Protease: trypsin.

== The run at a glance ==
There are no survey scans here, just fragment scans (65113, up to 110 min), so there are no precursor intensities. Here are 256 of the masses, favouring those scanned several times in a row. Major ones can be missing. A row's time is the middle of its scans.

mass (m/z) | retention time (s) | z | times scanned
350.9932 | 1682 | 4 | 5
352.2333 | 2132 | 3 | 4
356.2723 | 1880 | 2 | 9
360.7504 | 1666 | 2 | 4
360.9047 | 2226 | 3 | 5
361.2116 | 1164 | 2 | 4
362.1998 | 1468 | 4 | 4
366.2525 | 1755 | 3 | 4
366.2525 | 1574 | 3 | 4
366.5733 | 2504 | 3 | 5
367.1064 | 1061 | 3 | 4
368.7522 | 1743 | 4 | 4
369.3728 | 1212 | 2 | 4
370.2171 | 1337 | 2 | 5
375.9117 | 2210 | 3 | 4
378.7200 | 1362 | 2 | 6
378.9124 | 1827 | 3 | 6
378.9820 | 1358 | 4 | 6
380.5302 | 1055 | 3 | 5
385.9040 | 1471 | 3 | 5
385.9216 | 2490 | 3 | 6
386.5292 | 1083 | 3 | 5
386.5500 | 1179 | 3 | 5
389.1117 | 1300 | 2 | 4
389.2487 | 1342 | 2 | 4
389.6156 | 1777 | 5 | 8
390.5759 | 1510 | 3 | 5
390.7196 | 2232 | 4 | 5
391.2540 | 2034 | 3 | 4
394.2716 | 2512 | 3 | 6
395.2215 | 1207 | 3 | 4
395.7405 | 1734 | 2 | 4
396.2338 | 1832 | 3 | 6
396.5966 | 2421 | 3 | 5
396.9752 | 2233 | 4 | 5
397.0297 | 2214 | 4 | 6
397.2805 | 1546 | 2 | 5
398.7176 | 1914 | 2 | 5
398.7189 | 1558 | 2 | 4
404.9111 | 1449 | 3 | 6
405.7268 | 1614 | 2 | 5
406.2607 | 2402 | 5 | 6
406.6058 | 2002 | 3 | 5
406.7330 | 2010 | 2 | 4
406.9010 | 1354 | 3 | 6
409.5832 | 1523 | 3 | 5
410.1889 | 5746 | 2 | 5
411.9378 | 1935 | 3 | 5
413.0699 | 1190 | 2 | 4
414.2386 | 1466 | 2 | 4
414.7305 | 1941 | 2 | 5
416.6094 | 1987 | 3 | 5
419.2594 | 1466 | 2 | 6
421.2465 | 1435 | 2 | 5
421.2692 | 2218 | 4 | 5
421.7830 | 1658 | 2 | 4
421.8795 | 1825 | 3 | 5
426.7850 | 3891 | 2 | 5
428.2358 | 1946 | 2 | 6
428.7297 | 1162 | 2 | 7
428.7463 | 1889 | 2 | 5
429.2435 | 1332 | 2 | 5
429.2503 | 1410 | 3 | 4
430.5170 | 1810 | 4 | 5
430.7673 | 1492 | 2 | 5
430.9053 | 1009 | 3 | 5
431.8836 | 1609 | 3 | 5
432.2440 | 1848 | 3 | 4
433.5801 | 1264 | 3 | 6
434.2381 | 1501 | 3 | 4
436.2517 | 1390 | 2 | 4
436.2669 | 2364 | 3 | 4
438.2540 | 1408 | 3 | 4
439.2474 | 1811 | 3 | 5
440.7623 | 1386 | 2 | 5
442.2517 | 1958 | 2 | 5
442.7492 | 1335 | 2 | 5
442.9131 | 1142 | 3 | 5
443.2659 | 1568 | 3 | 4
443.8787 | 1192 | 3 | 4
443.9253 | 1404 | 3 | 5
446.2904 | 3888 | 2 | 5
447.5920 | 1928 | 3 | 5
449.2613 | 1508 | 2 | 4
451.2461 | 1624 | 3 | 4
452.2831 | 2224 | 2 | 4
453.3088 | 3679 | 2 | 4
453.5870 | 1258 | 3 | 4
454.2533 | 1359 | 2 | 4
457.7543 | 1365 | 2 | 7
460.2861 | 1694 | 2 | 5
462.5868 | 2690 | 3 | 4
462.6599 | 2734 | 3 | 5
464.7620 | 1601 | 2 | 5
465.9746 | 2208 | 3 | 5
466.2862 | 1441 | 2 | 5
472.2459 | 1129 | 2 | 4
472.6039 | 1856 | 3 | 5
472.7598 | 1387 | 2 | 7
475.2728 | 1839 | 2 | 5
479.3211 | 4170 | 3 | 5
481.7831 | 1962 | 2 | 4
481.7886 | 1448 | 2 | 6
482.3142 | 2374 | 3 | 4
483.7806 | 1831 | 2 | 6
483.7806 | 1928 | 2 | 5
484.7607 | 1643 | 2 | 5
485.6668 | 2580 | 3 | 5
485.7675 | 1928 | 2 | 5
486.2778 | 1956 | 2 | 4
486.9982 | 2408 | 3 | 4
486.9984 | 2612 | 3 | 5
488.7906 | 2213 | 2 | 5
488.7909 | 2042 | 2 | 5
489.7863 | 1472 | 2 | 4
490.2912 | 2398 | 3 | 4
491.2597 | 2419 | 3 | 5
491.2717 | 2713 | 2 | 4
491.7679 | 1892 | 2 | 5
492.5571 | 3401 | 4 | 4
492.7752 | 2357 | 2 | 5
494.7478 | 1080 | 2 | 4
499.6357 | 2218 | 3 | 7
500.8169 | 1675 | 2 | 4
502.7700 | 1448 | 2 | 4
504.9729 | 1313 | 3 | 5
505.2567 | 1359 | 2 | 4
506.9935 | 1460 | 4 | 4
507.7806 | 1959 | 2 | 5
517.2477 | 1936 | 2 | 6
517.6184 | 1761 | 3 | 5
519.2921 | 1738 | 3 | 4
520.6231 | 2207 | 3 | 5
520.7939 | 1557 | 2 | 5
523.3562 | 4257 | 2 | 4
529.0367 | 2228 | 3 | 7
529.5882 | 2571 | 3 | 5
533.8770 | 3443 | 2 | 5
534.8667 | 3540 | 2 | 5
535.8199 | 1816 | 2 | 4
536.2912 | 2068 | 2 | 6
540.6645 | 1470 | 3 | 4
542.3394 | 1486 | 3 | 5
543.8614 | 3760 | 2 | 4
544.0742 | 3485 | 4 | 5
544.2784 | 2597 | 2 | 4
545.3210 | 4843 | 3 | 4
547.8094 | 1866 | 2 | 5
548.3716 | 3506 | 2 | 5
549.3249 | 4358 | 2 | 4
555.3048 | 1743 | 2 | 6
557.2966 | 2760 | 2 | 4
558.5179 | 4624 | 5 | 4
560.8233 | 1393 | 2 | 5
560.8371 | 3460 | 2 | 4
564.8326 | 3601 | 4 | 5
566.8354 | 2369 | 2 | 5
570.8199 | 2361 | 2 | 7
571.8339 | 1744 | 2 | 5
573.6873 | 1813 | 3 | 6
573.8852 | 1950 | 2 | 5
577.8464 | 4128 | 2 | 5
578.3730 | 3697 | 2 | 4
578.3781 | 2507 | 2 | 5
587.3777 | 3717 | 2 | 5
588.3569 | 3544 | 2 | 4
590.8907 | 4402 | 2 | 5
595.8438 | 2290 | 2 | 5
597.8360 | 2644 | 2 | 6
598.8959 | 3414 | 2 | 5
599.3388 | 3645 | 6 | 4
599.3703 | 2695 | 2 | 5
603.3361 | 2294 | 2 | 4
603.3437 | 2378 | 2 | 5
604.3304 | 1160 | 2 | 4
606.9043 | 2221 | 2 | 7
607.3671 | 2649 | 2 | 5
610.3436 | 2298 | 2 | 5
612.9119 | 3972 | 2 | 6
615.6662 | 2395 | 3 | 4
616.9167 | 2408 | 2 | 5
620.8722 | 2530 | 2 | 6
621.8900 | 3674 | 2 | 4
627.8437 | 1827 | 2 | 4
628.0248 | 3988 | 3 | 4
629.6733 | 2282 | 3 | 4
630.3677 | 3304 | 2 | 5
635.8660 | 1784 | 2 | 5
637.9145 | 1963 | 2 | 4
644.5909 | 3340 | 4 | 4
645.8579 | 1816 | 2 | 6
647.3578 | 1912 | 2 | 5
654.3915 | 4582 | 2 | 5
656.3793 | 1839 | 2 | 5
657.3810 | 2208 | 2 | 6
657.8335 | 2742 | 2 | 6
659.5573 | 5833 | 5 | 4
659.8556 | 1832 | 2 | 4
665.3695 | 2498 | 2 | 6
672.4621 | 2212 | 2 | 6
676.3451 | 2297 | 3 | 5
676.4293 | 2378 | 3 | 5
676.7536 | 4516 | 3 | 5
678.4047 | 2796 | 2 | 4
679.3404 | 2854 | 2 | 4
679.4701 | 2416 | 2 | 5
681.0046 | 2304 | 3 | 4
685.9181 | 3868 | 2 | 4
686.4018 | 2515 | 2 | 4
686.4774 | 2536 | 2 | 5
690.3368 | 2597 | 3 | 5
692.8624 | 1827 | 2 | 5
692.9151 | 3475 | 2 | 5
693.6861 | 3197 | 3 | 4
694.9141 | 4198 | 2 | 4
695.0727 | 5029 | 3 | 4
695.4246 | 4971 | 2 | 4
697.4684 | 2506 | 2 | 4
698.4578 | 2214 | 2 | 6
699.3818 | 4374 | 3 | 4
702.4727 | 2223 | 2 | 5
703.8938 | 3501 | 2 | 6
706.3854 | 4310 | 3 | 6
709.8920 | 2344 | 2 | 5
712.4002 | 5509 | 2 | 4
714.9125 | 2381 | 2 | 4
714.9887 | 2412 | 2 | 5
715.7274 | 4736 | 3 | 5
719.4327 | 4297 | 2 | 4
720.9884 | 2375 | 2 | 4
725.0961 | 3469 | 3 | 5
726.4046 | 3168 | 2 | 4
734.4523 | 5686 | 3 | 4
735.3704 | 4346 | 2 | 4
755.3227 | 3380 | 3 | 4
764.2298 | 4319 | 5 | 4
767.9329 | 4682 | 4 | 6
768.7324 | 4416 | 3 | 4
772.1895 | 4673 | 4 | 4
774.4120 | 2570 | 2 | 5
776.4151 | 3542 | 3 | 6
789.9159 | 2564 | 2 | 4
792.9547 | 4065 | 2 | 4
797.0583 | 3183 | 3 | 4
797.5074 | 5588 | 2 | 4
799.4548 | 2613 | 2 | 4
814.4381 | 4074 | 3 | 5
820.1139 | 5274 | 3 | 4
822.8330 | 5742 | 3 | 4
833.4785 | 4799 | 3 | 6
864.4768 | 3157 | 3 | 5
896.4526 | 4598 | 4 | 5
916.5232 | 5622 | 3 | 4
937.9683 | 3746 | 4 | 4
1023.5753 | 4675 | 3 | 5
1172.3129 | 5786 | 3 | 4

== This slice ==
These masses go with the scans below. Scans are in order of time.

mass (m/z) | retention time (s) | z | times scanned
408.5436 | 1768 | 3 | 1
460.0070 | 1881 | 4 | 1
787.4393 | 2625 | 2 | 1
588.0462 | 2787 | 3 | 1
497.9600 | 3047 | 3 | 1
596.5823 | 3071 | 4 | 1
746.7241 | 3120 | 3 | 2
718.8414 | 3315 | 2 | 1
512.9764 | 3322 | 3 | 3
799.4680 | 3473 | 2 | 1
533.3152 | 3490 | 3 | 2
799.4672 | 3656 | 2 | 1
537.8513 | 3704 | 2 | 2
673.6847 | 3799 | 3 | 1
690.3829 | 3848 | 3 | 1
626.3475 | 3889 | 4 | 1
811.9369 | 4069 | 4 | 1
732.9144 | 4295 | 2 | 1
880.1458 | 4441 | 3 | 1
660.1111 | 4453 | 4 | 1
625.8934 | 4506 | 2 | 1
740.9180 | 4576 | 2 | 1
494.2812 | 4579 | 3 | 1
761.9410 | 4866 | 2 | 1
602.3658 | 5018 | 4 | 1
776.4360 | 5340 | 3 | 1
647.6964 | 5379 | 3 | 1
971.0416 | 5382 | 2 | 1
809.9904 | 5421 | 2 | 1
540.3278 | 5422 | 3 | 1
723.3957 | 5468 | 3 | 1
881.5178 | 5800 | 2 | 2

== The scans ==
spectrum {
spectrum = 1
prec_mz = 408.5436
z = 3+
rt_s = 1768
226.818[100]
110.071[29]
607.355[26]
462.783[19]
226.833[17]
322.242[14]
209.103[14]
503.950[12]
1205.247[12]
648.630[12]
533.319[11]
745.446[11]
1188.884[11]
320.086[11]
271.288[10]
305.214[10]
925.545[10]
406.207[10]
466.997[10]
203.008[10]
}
Marked peaks: no ion series assigned
Peptide: not identified

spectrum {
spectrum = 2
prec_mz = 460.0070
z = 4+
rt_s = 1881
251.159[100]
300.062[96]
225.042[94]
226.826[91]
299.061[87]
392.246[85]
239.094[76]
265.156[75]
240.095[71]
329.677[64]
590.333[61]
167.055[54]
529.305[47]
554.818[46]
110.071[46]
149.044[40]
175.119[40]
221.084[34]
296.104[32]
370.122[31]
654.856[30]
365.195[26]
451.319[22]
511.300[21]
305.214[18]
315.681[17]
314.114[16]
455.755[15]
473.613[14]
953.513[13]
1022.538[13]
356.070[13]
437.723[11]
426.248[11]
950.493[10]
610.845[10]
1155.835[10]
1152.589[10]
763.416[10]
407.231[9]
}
Marked peaks:
110.071 immonium H
175.119 y1
265.156 b2 2+
305.214 whole tag
329.677 b3 2+
365.195 b4 2+
392.246 b1
426.248 y4 2+
473.613 b8 3+
511.300 y6 2+
529.305 b2
554.818 y7 2+
590.333 y8 2+
654.856 y9 2+
Peptide: (tmtpro)-SHEASGLK(tmtpro)EDR
How sure: confident, 99%

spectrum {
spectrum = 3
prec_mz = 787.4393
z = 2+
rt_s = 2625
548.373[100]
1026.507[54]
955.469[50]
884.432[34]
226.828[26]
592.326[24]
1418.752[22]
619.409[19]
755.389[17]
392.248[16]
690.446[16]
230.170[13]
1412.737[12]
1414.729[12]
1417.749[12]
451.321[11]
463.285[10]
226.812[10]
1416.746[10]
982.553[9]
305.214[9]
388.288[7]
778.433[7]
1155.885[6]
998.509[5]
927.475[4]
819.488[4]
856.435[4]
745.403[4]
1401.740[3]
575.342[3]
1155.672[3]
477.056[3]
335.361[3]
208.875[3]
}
Marked peaks:
305.214 whole tag
392.248 b1
451.321 y1
463.285 b2
548.373 y2
592.326 b3
619.409 y3
690.446 y4
755.389 b4
778.433 precursor-H2O 2+
819.488 y5
856.435 a5
884.432 b5
927.475 a6
955.469 b6
982.553 y6
998.509 a7
1026.507 b7
Peptide: (tmtpro)-SAEYEAAPK(tmtpro)
How sure: confident, 99%

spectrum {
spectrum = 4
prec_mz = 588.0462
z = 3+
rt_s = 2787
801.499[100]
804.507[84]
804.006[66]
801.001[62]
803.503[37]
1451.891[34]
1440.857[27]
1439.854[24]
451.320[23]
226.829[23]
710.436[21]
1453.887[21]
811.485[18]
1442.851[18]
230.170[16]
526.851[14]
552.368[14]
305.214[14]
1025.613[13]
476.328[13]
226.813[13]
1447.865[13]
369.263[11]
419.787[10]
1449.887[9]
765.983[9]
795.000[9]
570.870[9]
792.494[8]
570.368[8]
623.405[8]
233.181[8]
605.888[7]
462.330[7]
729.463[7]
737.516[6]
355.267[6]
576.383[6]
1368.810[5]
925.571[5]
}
Marked peaks:
305.214 whole tag
369.263 b1 2+
419.787 b2 2+
451.320 y1
476.328 b3 2+
526.851 b4 2+
552.368 y2
570.368 b5 2+
570.870 b5 2+ isotope
605.888 b6 2+
623.405 y3
710.436 y4
737.516 b1
811.485 y5
1025.613 y7
Peptide: (tmtpro)-K(tmtpro)TLTSATK(tmtpro)
How sure: confident, 99%

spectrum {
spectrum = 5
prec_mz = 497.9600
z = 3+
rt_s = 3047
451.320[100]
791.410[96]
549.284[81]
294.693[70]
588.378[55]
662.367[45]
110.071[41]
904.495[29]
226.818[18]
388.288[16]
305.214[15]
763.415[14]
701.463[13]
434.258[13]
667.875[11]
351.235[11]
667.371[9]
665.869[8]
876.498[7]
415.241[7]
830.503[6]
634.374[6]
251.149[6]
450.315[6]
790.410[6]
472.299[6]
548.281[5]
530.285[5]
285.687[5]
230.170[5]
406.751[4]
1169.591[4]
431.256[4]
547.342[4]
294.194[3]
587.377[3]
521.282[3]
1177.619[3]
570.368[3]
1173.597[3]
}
Marked peaks:
110.071 immonium H
251.149 internal LH
294.693 y2 2+
305.214 whole tag
351.235 y3 2+
406.751 y4-H2O 2+
434.258 b1
451.320 y1
472.299 y5 2+
521.282 b6 2+
549.284 b2
570.368 y2-H2O
588.378 y2
634.374 a3
662.367 b3
701.463 y3
763.415 a4
791.410 b4
830.503 y4
876.498 a5
904.495 b5
Peptide: (tmtpro)-EDIELHK(tmtpro)
How sure: confident, 99%

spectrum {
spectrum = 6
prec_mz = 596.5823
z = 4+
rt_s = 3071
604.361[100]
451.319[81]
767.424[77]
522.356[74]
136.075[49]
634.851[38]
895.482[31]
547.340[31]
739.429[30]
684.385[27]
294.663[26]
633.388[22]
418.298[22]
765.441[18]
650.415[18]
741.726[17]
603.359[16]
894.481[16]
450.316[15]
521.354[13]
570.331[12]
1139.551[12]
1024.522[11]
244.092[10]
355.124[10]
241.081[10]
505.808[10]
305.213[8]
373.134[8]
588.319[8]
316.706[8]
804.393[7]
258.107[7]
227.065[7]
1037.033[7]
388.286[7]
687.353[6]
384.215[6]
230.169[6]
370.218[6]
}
Marked peaks:
294.663 y5 2+
305.213 whole tag
505.808 b4 2+
570.331 b5 2+
588.319 y5
634.851 b6 2+
684.385 b7 2+
687.353 y12 2+
804.393 y7
Peptide: (tmtpro)-AK(tmtpro)SDEEVVLTDAEGRR
How sure: fairly confident, 90%
Likely co-fragmented peptide: (tmtpro)-LEGYQEDQAK(tmtpro) (3+), giving y1 451.319, y2 522.356, b2 547.340, b3 604.361, y3 650.415, y4 765.441, b4 767.424, y5 894.481, b5 895.482, b6 1024.522, b7 1139.551

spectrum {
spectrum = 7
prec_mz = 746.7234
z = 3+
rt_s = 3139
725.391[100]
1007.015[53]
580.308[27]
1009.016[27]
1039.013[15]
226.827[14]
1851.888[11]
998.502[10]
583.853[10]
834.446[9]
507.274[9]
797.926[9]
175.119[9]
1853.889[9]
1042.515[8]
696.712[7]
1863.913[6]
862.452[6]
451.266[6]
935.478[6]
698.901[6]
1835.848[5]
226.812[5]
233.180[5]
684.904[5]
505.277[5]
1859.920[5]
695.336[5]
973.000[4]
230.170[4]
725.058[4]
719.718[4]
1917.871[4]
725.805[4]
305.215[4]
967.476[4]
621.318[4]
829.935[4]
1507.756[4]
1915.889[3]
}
Marked peaks:
175.119 y1
305.215 whole tag
451.266 y3
507.274 b2
580.308 y4
583.853 b5 2+
621.318 b3
695.336 y5
698.901 b7 2+
725.391 precursor-CH4SO 3+
829.935 b9 2+
967.476 b11-NH3 2+
Peptide: (tmtpro)-SDNLK(tmtpro)TEM(ox)DEYIR
How sure: confident, 99%

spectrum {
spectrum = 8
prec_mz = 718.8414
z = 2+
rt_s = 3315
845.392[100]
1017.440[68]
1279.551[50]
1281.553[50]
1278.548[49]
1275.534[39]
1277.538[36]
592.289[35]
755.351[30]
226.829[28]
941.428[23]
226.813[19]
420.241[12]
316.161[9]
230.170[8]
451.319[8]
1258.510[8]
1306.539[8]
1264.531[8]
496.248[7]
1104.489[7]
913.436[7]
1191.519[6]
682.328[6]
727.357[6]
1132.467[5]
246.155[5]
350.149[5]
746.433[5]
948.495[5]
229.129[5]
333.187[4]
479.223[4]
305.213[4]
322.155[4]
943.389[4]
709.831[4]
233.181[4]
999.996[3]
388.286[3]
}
Marked peaks:
229.129 y2-NH3
246.155 y2
305.213 whole tag
316.161 y3-NH3
322.155 internal YW-CO
333.187 y3
350.149 internal YW
420.241 b1
479.223 y4-NH3
496.248 y4
592.289 b3
682.328 y5
709.831 precursor-H2O 2+
727.357 a4
755.351 b4
845.392 y6
913.436 a5
941.428 b5
943.389 y7-NH3
1017.440 y8
1104.489 b6
1191.519 b7
Peptide: (tmtpro)-DGDYWYSAR
How sure: confident, 99%

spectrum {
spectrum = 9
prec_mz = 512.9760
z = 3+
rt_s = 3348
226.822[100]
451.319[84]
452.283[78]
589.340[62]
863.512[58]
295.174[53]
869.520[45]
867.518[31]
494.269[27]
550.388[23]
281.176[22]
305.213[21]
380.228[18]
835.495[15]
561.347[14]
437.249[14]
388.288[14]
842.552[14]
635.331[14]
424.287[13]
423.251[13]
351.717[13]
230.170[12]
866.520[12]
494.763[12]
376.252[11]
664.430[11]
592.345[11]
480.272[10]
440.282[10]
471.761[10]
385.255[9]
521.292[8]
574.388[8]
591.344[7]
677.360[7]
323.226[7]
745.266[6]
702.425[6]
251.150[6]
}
Marked peaks:
251.150 internal HL
295.174 b2 2+
305.213 whole tag
351.717 b3 2+
380.228 b4 2+
424.287 a1
437.249 b5 2+
451.319 y1
452.283 b1
494.269 b6 2+
550.388 y2
561.347 a2
589.340 b2
664.430 y3
702.425 b3
835.495 y5
Peptide: (tmtpro)-FHLGNNVK(tmtpro)
How sure: confident, 99%

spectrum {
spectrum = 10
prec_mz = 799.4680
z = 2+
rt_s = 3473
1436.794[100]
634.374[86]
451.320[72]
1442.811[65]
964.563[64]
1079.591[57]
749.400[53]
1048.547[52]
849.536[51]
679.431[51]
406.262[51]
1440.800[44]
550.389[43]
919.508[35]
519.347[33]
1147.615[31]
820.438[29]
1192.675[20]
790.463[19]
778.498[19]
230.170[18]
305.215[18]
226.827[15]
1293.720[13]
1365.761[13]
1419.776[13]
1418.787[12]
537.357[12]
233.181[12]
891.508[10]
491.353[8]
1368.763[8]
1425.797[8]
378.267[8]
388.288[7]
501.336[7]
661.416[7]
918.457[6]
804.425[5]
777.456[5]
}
Marked peaks:
305.215 whole tag
378.267 a1
406.262 b1
451.320 y1
491.353 a2
501.336 b2-H2O
519.347 b2
550.389 y2
634.374 b3
661.416 y3-H2O
679.431 y3
749.400 b4
778.498 y4
790.463 precursor-H2O 2+
820.438 b5
849.536 y5
891.508 a6
919.508 b6
964.563 y6
1048.547 b7
1079.591 y7
1147.615 b8
1192.675 y8
Peptide: (tmtpro)-TLN(deam)DAVEVK(tmtpro)
How sure: confident, 99%

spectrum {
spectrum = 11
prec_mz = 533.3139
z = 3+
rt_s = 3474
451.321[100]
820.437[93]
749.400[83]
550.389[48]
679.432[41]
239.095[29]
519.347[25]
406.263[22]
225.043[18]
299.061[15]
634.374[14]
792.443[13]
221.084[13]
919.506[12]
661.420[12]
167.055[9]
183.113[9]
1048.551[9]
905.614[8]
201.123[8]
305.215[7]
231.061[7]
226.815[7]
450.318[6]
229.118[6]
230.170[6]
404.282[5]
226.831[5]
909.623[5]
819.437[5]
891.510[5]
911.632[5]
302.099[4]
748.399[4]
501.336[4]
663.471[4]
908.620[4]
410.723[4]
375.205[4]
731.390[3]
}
The same neutral mass as scan 10, at another charge and at about the same time. Shared peaks include that scan's b3, b4, b5, b6, b7, y1, y2 and y3.
Marked peaks:
201.123 internal LN(deam)-CO
229.118 internal LN(deam)
231.061 internal N(deam)D
302.099 internal N(deam)DA
305.215 whole tag
406.263 b1
451.321 y1
501.336 b2-H2O
519.347 b2
550.389 y2
634.374 b3
661.420 y3-H2O
679.432 y3
731.390 b4-H2O
749.400 b4
792.443 a5
820.437 b5
891.510 a6
919.506 b6
1048.551 b7
Peptide: (tmtpro)-TLN(deam)DAVEVK(tmtpro)
How sure: confident, 99%

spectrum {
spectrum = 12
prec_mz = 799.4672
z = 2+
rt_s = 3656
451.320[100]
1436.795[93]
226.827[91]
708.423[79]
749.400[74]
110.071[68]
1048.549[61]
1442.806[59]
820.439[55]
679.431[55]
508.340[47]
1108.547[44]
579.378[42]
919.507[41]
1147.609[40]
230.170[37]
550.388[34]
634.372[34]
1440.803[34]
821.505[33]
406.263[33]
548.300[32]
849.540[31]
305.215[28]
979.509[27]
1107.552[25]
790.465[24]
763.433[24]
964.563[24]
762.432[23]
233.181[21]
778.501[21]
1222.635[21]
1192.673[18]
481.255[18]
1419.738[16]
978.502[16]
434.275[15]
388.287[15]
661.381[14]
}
Same neutral mass as scan 11, in a different charge state, but 3 min later. Shared peaks include that scan's b3, b4, b5, b6, b7, y1, y2 and y3.
Marked peaks:
305.215 whole tag
406.263 b1
451.320 y1
550.388 y2
634.372 b3
679.431 y3
749.400 b4
778.501 y4
790.465 precursor-H2O 2+
820.439 b5
849.540 y5
919.507 b6
964.563 y6
1048.549 b7
1147.609 b8
1192.673 y8
Peptide: (tmtpro)-TLN(deam)DAVEVK(tmtpro)
How sure: confident, 98%

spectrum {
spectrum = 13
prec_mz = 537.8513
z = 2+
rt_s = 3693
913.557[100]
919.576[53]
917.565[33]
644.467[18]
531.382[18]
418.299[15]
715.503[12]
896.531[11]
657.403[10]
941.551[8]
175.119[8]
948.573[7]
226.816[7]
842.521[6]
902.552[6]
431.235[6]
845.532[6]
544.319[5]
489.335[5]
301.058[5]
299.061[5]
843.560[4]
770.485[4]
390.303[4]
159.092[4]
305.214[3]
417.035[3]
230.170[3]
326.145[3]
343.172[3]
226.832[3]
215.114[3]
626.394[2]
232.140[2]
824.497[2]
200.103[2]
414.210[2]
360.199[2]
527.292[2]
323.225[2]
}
Marked peaks:
175.119 y1
215.114 y2-NH3
232.140 y2
305.214 whole tag
343.172 y3-NH3
360.199 y3
390.303 a1
414.210 y4-NH3
418.299 b1
431.235 y4
527.292 y5-NH3
531.382 b2
544.319 y5
644.467 b3
657.403 y6
715.503 b4
843.560 b5
Peptide: (tmtpro)-LLLAQGR
How sure: confident, 99%

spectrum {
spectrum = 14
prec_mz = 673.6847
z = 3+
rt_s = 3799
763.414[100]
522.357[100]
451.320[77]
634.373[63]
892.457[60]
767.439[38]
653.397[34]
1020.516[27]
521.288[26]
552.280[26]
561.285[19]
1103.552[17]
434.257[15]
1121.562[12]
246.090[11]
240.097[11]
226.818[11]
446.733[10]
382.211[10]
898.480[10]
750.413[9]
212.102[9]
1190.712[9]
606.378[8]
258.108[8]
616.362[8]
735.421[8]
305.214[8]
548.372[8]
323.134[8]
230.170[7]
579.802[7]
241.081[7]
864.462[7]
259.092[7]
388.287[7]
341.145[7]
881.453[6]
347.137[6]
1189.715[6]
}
Marked peaks:
240.097 internal EQ-H2O
241.081 internal EE-H2O
246.090 internal MN
258.108 internal EQ
259.092 internal EE
305.214 whole tag
347.137 internal TMN
434.257 b1
451.320 y1
521.288 b2
522.357 y2
606.378 a3
616.362 b3-H2O
634.373 b3
653.397 y3
735.421 a4
750.413 y4-NH3
763.414 b4
767.439 y4
864.462 a5
881.453 y5-NH3
892.457 b5
898.480 y5
1020.516 b6
1103.552 b7-H2O
1121.562 b7
Peptide: (tmtpro)-ESLEEQTMNMAK(tmtpro)
How sure: confident, 99%

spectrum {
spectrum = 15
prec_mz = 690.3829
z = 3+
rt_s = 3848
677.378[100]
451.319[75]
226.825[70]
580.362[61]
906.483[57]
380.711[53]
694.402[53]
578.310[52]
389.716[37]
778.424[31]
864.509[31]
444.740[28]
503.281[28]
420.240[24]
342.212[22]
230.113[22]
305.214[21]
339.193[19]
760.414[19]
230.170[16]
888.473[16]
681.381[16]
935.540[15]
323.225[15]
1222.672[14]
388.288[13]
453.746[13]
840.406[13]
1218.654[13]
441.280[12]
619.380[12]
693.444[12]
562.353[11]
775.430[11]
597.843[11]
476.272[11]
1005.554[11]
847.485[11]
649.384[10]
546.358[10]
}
Marked peaks:
230.113 internal TQ
305.214 whole tag
339.193 y3-NH3 2+
420.240 b1
451.319 y1
562.353 y2-H2O
578.310 b3
580.362 y2
649.384 a4
677.378 b4
694.402 y3
760.414 b5-H2O
778.424 b5
847.485 y5-NH3
864.509 y5
888.473 b6-H2O
906.483 b6
935.540 y6
1005.554 b7
Peptide: (tmtpro)-N(deam)SAVTQVEAGLNEK(tmtpro)
How sure: confident, 99%

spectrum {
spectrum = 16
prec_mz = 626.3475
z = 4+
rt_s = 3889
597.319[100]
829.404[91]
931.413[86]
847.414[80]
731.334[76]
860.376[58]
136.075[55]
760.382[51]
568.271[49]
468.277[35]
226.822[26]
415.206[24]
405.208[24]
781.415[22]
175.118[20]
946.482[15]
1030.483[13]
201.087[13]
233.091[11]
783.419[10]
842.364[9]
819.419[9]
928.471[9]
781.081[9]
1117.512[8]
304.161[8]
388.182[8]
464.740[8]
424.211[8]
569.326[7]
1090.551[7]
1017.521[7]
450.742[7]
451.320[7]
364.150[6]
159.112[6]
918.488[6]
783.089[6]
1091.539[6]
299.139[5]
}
Marked peaks: no ion series assigned
Peptide: unassigned
Part of the spectrum fits: (tmtpro)-YEYSVAEYYTER (3+), giving y1 175.118, y2 304.161, y3 405.208, y4 568.271, b2 597.319, y5 731.334, b3 760.382, b4 847.414, y6 860.376, y7 931.413, b5 946.482, b6 1017.521, y8 1030.483, y9 1117.512

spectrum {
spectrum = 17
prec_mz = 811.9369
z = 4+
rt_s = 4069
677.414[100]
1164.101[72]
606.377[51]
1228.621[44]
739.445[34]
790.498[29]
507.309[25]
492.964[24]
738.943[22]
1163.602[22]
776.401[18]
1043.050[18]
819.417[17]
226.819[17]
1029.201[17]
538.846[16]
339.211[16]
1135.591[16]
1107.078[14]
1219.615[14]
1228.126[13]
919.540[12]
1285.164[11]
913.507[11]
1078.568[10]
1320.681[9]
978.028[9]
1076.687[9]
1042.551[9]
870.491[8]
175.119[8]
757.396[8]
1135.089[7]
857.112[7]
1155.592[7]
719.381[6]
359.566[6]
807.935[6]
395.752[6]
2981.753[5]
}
Marked peaks:
175.119 y1
359.566 y6 3+
492.964 y10 3+
507.309 b2
538.846 y6 2+
606.377 b3
677.414 b4
738.943 y10 2+
739.445 y10 2+ isotope
790.498 b5
913.507 y13 2+
919.540 b6
978.028 y14 2+
1042.551 y15 2+
1043.050 y15 2+ isotope
1076.687 y6
1135.089 y18 2+
1135.591 y18 2+ isotope
1163.602 y19 2+
1219.615 y20-NH3 2+
1228.126 y20 2+
Peptide: (tmtpro)-TTVAIEGGGAEESFDATIDK(tmtpro)EAIRR
How sure: confident, 99%

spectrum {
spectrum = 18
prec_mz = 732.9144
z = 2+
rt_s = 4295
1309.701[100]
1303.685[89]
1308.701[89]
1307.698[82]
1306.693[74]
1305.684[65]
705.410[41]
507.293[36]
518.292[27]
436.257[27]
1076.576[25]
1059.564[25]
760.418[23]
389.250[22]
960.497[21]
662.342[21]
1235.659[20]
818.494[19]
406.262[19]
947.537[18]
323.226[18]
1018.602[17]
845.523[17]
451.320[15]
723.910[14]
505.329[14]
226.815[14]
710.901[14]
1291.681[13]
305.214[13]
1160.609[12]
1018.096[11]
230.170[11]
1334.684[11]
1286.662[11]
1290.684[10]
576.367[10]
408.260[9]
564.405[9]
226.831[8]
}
Marked peaks:
305.214 whole tag
389.250 y3
406.262 b1
505.329 b2
518.292 y4
576.367 b3
705.410 b4
723.910 precursor-H2O 2+
760.418 y6
818.494 b5
947.537 b6
960.497 y8
1059.564 y9
1076.576 b7
Peptide: (tmtpro)-TVAEIEELTR
How sure: confident, 99%

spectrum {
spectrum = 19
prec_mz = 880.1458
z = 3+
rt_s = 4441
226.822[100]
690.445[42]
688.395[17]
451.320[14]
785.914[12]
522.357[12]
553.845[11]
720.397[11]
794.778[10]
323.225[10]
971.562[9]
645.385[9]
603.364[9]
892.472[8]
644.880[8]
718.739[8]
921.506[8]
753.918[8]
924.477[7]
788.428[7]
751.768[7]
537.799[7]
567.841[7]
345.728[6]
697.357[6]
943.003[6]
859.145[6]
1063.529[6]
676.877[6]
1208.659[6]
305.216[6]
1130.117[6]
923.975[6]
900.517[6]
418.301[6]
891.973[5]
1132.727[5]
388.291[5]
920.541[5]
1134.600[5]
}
Marked peaks:
305.216 whole tag
345.728 y4 2+
451.320 y1
522.357 y2
567.841 b4 2+
603.364 b5 2+
676.877 b6 2+
690.445 y4
720.397 b7 2+
785.914 b8 2+
920.541 y6
923.975 b10 2+
924.477 b10 2+ isotope
Peptide: (tmtpro)-K(tmtpro)SYFAM(ox)SMFETPAAK(tmtpro) selected as M+1
How sure: confident, 98%

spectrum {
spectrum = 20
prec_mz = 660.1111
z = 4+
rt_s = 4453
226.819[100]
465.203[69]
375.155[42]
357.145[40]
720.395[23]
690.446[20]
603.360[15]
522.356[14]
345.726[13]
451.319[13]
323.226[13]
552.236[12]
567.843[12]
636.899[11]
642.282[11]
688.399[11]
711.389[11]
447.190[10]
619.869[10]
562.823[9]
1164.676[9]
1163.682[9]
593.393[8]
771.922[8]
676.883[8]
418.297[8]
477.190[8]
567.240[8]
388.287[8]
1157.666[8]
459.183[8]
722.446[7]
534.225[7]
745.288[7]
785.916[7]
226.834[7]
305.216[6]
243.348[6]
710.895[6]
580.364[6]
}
Marked peaks:
305.216 whole tag
345.726 y4 2+
451.319 y1
522.356 y2
567.843 b4 2+
593.393 y3
603.360 b5 2+
676.883 b6 2+
690.446 y4
711.389 b7-H2O 2+
720.395 b7 2+
785.916 b8 2+
Peptide: (tmtpro)-K(tmtpro)SYFAM(ox)SMFETPAAK(tmtpro)
How sure: confident, 98%

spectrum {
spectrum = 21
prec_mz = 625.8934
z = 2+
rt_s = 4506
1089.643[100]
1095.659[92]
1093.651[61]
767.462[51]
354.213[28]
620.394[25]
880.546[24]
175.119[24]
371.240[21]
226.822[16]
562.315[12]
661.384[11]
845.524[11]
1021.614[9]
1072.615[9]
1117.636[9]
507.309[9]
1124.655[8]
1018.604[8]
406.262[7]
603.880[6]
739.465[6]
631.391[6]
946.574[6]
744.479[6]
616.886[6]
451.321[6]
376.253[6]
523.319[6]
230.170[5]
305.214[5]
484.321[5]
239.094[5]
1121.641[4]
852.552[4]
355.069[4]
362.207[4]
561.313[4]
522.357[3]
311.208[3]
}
Marked peaks:
175.119 y1
305.214 whole tag
354.213 y3-NH3
362.207 internal TLF
371.240 y3
406.262 b1
484.321 y4
507.309 b2
616.886 precursor-H2O 2+
620.394 b3
631.391 y5
739.465 a4
744.479 y6
767.462 b4
845.524 y7
852.552 a5
880.546 b5
Peptide: (tmtpro)-TTLFIPVR
How sure: confident, 99%

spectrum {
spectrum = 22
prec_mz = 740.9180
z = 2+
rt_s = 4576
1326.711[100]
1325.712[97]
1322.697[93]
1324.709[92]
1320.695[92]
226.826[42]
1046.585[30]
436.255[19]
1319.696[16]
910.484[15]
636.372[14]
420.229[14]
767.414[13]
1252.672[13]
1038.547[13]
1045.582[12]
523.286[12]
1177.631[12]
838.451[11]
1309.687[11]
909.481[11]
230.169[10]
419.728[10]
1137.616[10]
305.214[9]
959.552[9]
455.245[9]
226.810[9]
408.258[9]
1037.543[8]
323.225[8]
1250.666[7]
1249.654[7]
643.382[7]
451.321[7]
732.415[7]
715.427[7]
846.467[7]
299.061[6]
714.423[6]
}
Marked peaks:
305.214 whole tag
408.258 a1
436.255 b1
523.286 b2
636.372 b3
643.382 y6
714.423 y7
732.415 precursor-NH3 2+
767.414 b4
838.451 b5
909.481 b6
1037.543 b7
1045.582 y10
Peptide: (tmtpro)-MSLMAAQVIGR
How sure: fairly confident, 90%

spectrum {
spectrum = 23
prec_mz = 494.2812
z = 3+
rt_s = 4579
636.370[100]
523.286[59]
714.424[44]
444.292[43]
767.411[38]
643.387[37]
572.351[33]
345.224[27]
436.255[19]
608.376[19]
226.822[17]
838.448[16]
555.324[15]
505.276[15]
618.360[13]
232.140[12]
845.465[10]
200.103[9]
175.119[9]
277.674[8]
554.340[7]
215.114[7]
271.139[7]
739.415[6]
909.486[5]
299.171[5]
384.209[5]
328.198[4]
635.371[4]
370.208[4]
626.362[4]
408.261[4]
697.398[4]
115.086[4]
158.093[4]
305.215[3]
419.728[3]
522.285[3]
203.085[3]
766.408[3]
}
Same neutral mass as scan 22, in a different charge state and at about the same time. Recurring here: that scan's b1, b2, b3, b4, b5, b6, y6 and y7.
Marked peaks:
158.093 y1-NH3
175.119 y1
200.103 internal AQ
203.085 internal MA
215.114 y2-NH3
232.140 y2
271.139 internal AAQ
299.171 internal AQV
305.215 whole tag
328.198 y3-NH3
345.224 y3
370.208 internal AAQV
408.261 a1
436.255 b1
444.292 y4
505.276 b2-H2O
523.286 b2
555.324 y5-NH3
572.351 y5
608.376 a3
618.360 b3-H2O
626.362 y6-NH3
636.370 b3
643.387 y6
697.398 y7-NH3
714.424 y7
739.415 a4
767.411 b4
838.448 b5
845.465 y8
909.486 b6
Peptide: (tmtpro)-MSLMAAQVIGR
How sure: confident, 99%

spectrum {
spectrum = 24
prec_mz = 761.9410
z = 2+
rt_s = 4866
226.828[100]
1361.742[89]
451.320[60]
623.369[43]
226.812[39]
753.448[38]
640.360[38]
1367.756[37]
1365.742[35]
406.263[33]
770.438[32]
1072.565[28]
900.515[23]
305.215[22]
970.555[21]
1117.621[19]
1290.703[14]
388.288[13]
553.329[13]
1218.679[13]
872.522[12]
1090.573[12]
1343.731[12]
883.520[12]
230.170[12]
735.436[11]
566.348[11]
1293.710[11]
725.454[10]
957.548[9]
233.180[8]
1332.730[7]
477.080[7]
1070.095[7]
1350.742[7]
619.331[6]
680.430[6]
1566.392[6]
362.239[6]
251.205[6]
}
Marked peaks:
305.215 whole tag
406.263 b1
451.320 y1
553.329 b2
566.348 y2
623.369 y3
640.360 b3
725.454 a4
735.436 b4-H2O
753.448 b4
770.438 y4
872.522 a5
883.520 y5
900.515 b5
970.555 y6
1072.565 b7
1117.621 y7
Peptide: (tmtpro)-TFSLFGDK(tmtpro)
How sure: confident, 99%

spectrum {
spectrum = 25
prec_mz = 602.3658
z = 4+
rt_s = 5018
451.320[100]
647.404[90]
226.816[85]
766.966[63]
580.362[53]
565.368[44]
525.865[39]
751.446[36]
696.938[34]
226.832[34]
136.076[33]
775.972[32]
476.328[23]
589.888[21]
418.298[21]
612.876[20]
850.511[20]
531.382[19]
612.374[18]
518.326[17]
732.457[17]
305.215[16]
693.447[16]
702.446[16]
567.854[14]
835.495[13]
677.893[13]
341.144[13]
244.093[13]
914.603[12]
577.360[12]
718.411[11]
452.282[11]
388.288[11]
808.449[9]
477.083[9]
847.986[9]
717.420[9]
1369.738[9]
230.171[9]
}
Marked peaks:
136.076 immonium Y
244.093 internal QD
305.215 whole tag
418.298 b1
451.320 y1
476.328 b3 2+
525.865 b4 2+
580.362 y2
589.888 b5 2+
647.404 b6 2+
693.447 y3
696.938 b7 2+
732.457 b8 2+
766.966 b9-H2O 2+
775.972 b9 2+
Peptide: (tmtpro)-LK(tmtpro)TVQDVASYLEK(tmtpro)
How sure: confident, 99%

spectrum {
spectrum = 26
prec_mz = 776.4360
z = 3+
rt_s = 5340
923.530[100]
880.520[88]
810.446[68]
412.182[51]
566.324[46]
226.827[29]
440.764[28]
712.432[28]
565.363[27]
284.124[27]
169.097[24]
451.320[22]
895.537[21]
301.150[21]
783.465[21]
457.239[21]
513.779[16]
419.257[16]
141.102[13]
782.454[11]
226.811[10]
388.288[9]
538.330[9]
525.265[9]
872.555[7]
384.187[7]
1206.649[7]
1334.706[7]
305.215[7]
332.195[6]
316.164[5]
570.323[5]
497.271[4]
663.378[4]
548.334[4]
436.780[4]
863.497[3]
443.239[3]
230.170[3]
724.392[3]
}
Marked peaks:
141.102 internal PA-CO
169.097 internal PA
284.124 internal PAD
305.215 whole tag
316.164 internal PAF
412.182 internal PADQ
419.257 b1
440.764 y5 2+
451.320 y1
525.265 internal PADQI
538.330 a2
548.334 y2-NH3
565.363 y2
566.324 b2
663.378 b3
712.432 y3
782.454 a4
783.465 y4
810.446 b4
863.497 y5-NH3
880.520 y5
895.537 a5
923.530 b5
1206.649 b8
1334.706 b9
Peptide: (tmtpro)-NFPFLPADQIPAFNK(tmtpro)
How sure: confident, 99%

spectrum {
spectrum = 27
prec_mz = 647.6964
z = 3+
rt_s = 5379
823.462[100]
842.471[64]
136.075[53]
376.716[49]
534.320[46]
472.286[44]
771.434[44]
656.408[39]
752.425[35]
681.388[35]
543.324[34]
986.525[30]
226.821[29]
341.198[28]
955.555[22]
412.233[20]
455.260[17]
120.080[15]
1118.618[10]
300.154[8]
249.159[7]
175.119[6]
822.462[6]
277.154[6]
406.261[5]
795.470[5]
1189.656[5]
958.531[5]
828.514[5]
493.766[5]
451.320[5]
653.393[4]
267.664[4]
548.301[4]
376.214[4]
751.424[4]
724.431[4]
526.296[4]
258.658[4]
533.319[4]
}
Marked peaks:
120.080 immonium F
136.075 immonium Y
175.119 y1
249.159 internal YL-CO
277.154 internal YL
300.154 internal LAD
406.261 b1
455.260 y4-NH3
472.286 y4
526.296 y5-NH3
534.320 b2
543.324 y5
653.393 a3
656.408 y6
681.388 b3
724.431 a4
752.425 b4
771.434 y7
795.470 a5
823.462 b5
842.471 y8
955.555 y9
958.531 a6
986.525 b6
1118.618 y10
1189.656 y11
Peptide: (tmtpro)-TQFAAYLADLAPLSR
How sure: confident, 99%

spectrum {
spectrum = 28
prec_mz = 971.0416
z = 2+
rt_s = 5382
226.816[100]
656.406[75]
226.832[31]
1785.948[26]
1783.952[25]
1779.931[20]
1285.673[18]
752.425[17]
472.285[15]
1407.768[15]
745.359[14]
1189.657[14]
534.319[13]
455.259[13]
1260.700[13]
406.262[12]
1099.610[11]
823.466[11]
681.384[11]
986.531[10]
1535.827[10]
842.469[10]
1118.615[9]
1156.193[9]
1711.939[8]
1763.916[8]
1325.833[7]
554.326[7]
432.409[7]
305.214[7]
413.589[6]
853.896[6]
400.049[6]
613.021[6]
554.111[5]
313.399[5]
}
Same neutral mass as scan 27, in a different charge state and at about the same time. The peaks in common include scan 27's b4, b5, b6, y4, y6, y8, y10 and y11.
Marked peaks:
305.214 whole tag
406.262 b1
455.259 y4-NH3
472.285 y4
534.319 b2
656.406 y6
681.384 b3
752.425 b4
823.466 b5
842.469 y8
986.531 b6
1099.610 b7
1118.615 y10
1189.657 y11
1260.700 y12
1285.673 b9
1407.768 y13
1535.827 y14
Peptide: (tmtpro)-TQFAAYLADLAPLSR
How sure: confident, 99%

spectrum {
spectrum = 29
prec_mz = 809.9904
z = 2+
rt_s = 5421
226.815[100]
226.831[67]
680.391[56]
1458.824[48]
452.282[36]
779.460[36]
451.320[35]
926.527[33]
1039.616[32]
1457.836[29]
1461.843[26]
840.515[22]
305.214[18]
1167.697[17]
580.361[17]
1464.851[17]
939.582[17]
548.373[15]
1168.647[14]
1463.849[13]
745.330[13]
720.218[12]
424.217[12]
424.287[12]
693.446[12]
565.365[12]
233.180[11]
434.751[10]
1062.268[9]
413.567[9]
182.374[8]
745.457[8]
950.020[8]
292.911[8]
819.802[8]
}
Marked peaks:
305.214 whole tag
424.287 a1
451.320 y1
452.282 b1
565.365 b2
580.361 y2
680.391 b3
693.446 y3
779.460 b4
840.515 y4
926.527 b5
939.582 y5
1039.616 b6
1167.697 y7
1168.647 b7
Peptide: (tmtpro)-FLDVFIEK(tmtpro)
How sure: confident, 99%

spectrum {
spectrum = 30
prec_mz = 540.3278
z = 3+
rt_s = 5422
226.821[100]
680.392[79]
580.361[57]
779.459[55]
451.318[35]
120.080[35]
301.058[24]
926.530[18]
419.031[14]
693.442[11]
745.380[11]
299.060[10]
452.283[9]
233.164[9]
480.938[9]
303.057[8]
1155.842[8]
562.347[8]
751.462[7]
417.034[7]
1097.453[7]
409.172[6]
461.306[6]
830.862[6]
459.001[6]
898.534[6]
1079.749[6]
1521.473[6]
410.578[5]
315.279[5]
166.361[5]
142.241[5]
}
The same neutral mass as scan 29, in a different charge state and at about the same time. Shared peaks include scan 29's b1, b3, b4, b5, y1, y2 and y3.
Marked peaks:
120.080 immonium F
451.318 y1
452.283 b1
562.347 y2-H2O
580.361 y2
680.392 b3
693.442 y3
751.462 a4
779.459 b4
898.534 a5
926.530 b5
Peptide: (tmtpro)-FLDVFIEK(tmtpro)
How sure: confident, 99%

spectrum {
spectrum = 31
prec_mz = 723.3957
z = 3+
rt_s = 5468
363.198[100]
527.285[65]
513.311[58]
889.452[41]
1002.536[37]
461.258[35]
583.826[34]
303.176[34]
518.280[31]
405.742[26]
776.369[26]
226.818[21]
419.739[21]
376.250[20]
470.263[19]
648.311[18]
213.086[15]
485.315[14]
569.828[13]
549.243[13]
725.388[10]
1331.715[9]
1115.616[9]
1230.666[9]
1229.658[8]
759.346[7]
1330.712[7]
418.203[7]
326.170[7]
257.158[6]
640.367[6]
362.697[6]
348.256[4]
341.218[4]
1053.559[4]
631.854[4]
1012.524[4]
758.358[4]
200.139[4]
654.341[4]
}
Marked peaks:
213.086 internal PD
257.158 b2 2+
303.176 y3
326.170 internal PDI
341.218 internal NIL
348.256 a1
363.198 b4 2+
376.250 b1
418.203 y4
419.739 b5 2+
461.258 b6-H2O 2+
470.263 b6 2+
485.315 a2
513.311 b2
518.280 b7-H2O 2+
527.285 b7 2+
549.243 y5
583.826 b8 2+
631.854 b9-NH3 2+
640.367 b9 2+
648.311 y6
654.341 internal PDITNI
725.388 b4
758.358 y7-H2O
759.346 y7-NH3
776.369 y7
889.452 y8
1002.536 y9
1053.559 b7
1115.616 y10
1229.658 y11
1230.666 y11 isotope
1330.712 y12
1331.715 y12 isotope
Peptide: (tmtpro)-AHPDITNILLQVMDAGR
How sure: confident, 99%

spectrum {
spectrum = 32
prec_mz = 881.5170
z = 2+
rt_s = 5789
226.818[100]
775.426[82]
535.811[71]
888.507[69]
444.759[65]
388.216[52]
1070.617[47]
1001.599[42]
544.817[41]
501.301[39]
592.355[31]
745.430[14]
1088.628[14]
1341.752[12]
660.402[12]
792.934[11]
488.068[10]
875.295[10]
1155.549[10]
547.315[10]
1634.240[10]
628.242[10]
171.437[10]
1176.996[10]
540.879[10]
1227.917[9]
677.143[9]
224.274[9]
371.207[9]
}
Marked peaks:
547.315 b2
660.402 b3
775.426 b4
888.507 b5
1001.599 b6
1070.617 b7-H2O
1088.628 b7
1341.752 b10-H2O
Peptide: (tmtpro)-NQLDLISLASVLAT
How sure: fairly confident, 90%

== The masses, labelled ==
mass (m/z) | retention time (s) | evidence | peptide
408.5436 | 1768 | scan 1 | unlabelled
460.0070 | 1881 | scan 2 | (tmtpro)-SHEASGLK(tmtpro)EDR
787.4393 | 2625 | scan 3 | (tmtpro)-SAEYEAAPK(tmtpro)
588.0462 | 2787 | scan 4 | (tmtpro)-K(tmtpro)TLTSATK(tmtpro)
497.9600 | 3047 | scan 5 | (tmtpro)-EDIELHK(tmtpro)
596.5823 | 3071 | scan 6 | (tmtpro)-AK(tmtpro)SDEEVVLTDAEGRR
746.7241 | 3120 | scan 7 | (tmtpro)-SDNLK(tmtpro)TEM(ox)DEYIR
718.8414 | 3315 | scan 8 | (tmtpro)-DGDYWYSAR
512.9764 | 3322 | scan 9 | (tmtpro)-FHLGNNVK(tmtpro)
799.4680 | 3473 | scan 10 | (tmtpro)-TLN(deam)DAVEVK(tmtpro)
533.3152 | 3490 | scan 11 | (tmtpro)-TLN(deam)DAVEVK(tmtpro)
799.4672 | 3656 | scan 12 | (tmtpro)-TLN(deam)DAVEVK(tmtpro)
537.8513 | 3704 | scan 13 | (tmtpro)-LLLAQGR
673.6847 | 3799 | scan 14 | (tmtpro)-ESLEEQTMNMAK(tmtpro)
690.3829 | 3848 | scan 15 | (tmtpro)-N(deam)SAVTQVEAGLNEK(tmtpro)
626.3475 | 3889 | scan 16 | unlabelled
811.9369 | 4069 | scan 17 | (tmtpro)-TTVAIEGGGAEESFDATIDK(tmtpro)EAIRR
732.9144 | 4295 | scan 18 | (tmtpro)-TVAEIEELTR
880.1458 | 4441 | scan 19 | (tmtpro)-K(tmtpro)SYFAM(ox)SMFETPAAK(tmtpro) selected as M+1
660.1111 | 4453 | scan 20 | (tmtpro)-K(tmtpro)SYFAM(ox)SMFETPAAK(tmtpro)
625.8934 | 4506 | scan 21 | (tmtpro)-TTLFIPVR
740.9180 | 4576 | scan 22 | (tmtpro)-MSLMAAQVIGR
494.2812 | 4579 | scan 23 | (tmtpro)-MSLMAAQVIGR
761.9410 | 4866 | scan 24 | (tmtpro)-TFSLFGDK(tmtpro)
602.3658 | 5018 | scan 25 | (tmtpro)-LK(tmtpro)TVQDVASYLEK(tmtpro)
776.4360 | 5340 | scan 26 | (tmtpro)-NFPFLPADQIPAFNK(tmtpro)
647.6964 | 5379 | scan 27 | (tmtpro)-TQFAAYLADLAPLSR
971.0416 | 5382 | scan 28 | (tmtpro)-TQFAAYLADLAPLSR
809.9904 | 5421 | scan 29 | (tmtpro)-FLDVFIEK(tmtpro)
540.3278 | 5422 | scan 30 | (tmtpro)-FLDVFIEK(tmtpro)
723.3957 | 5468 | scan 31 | (tmtpro)-AHPDITNILLQVMDAGR
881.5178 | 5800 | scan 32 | (tmtpro)-NQLDLISLASVLAT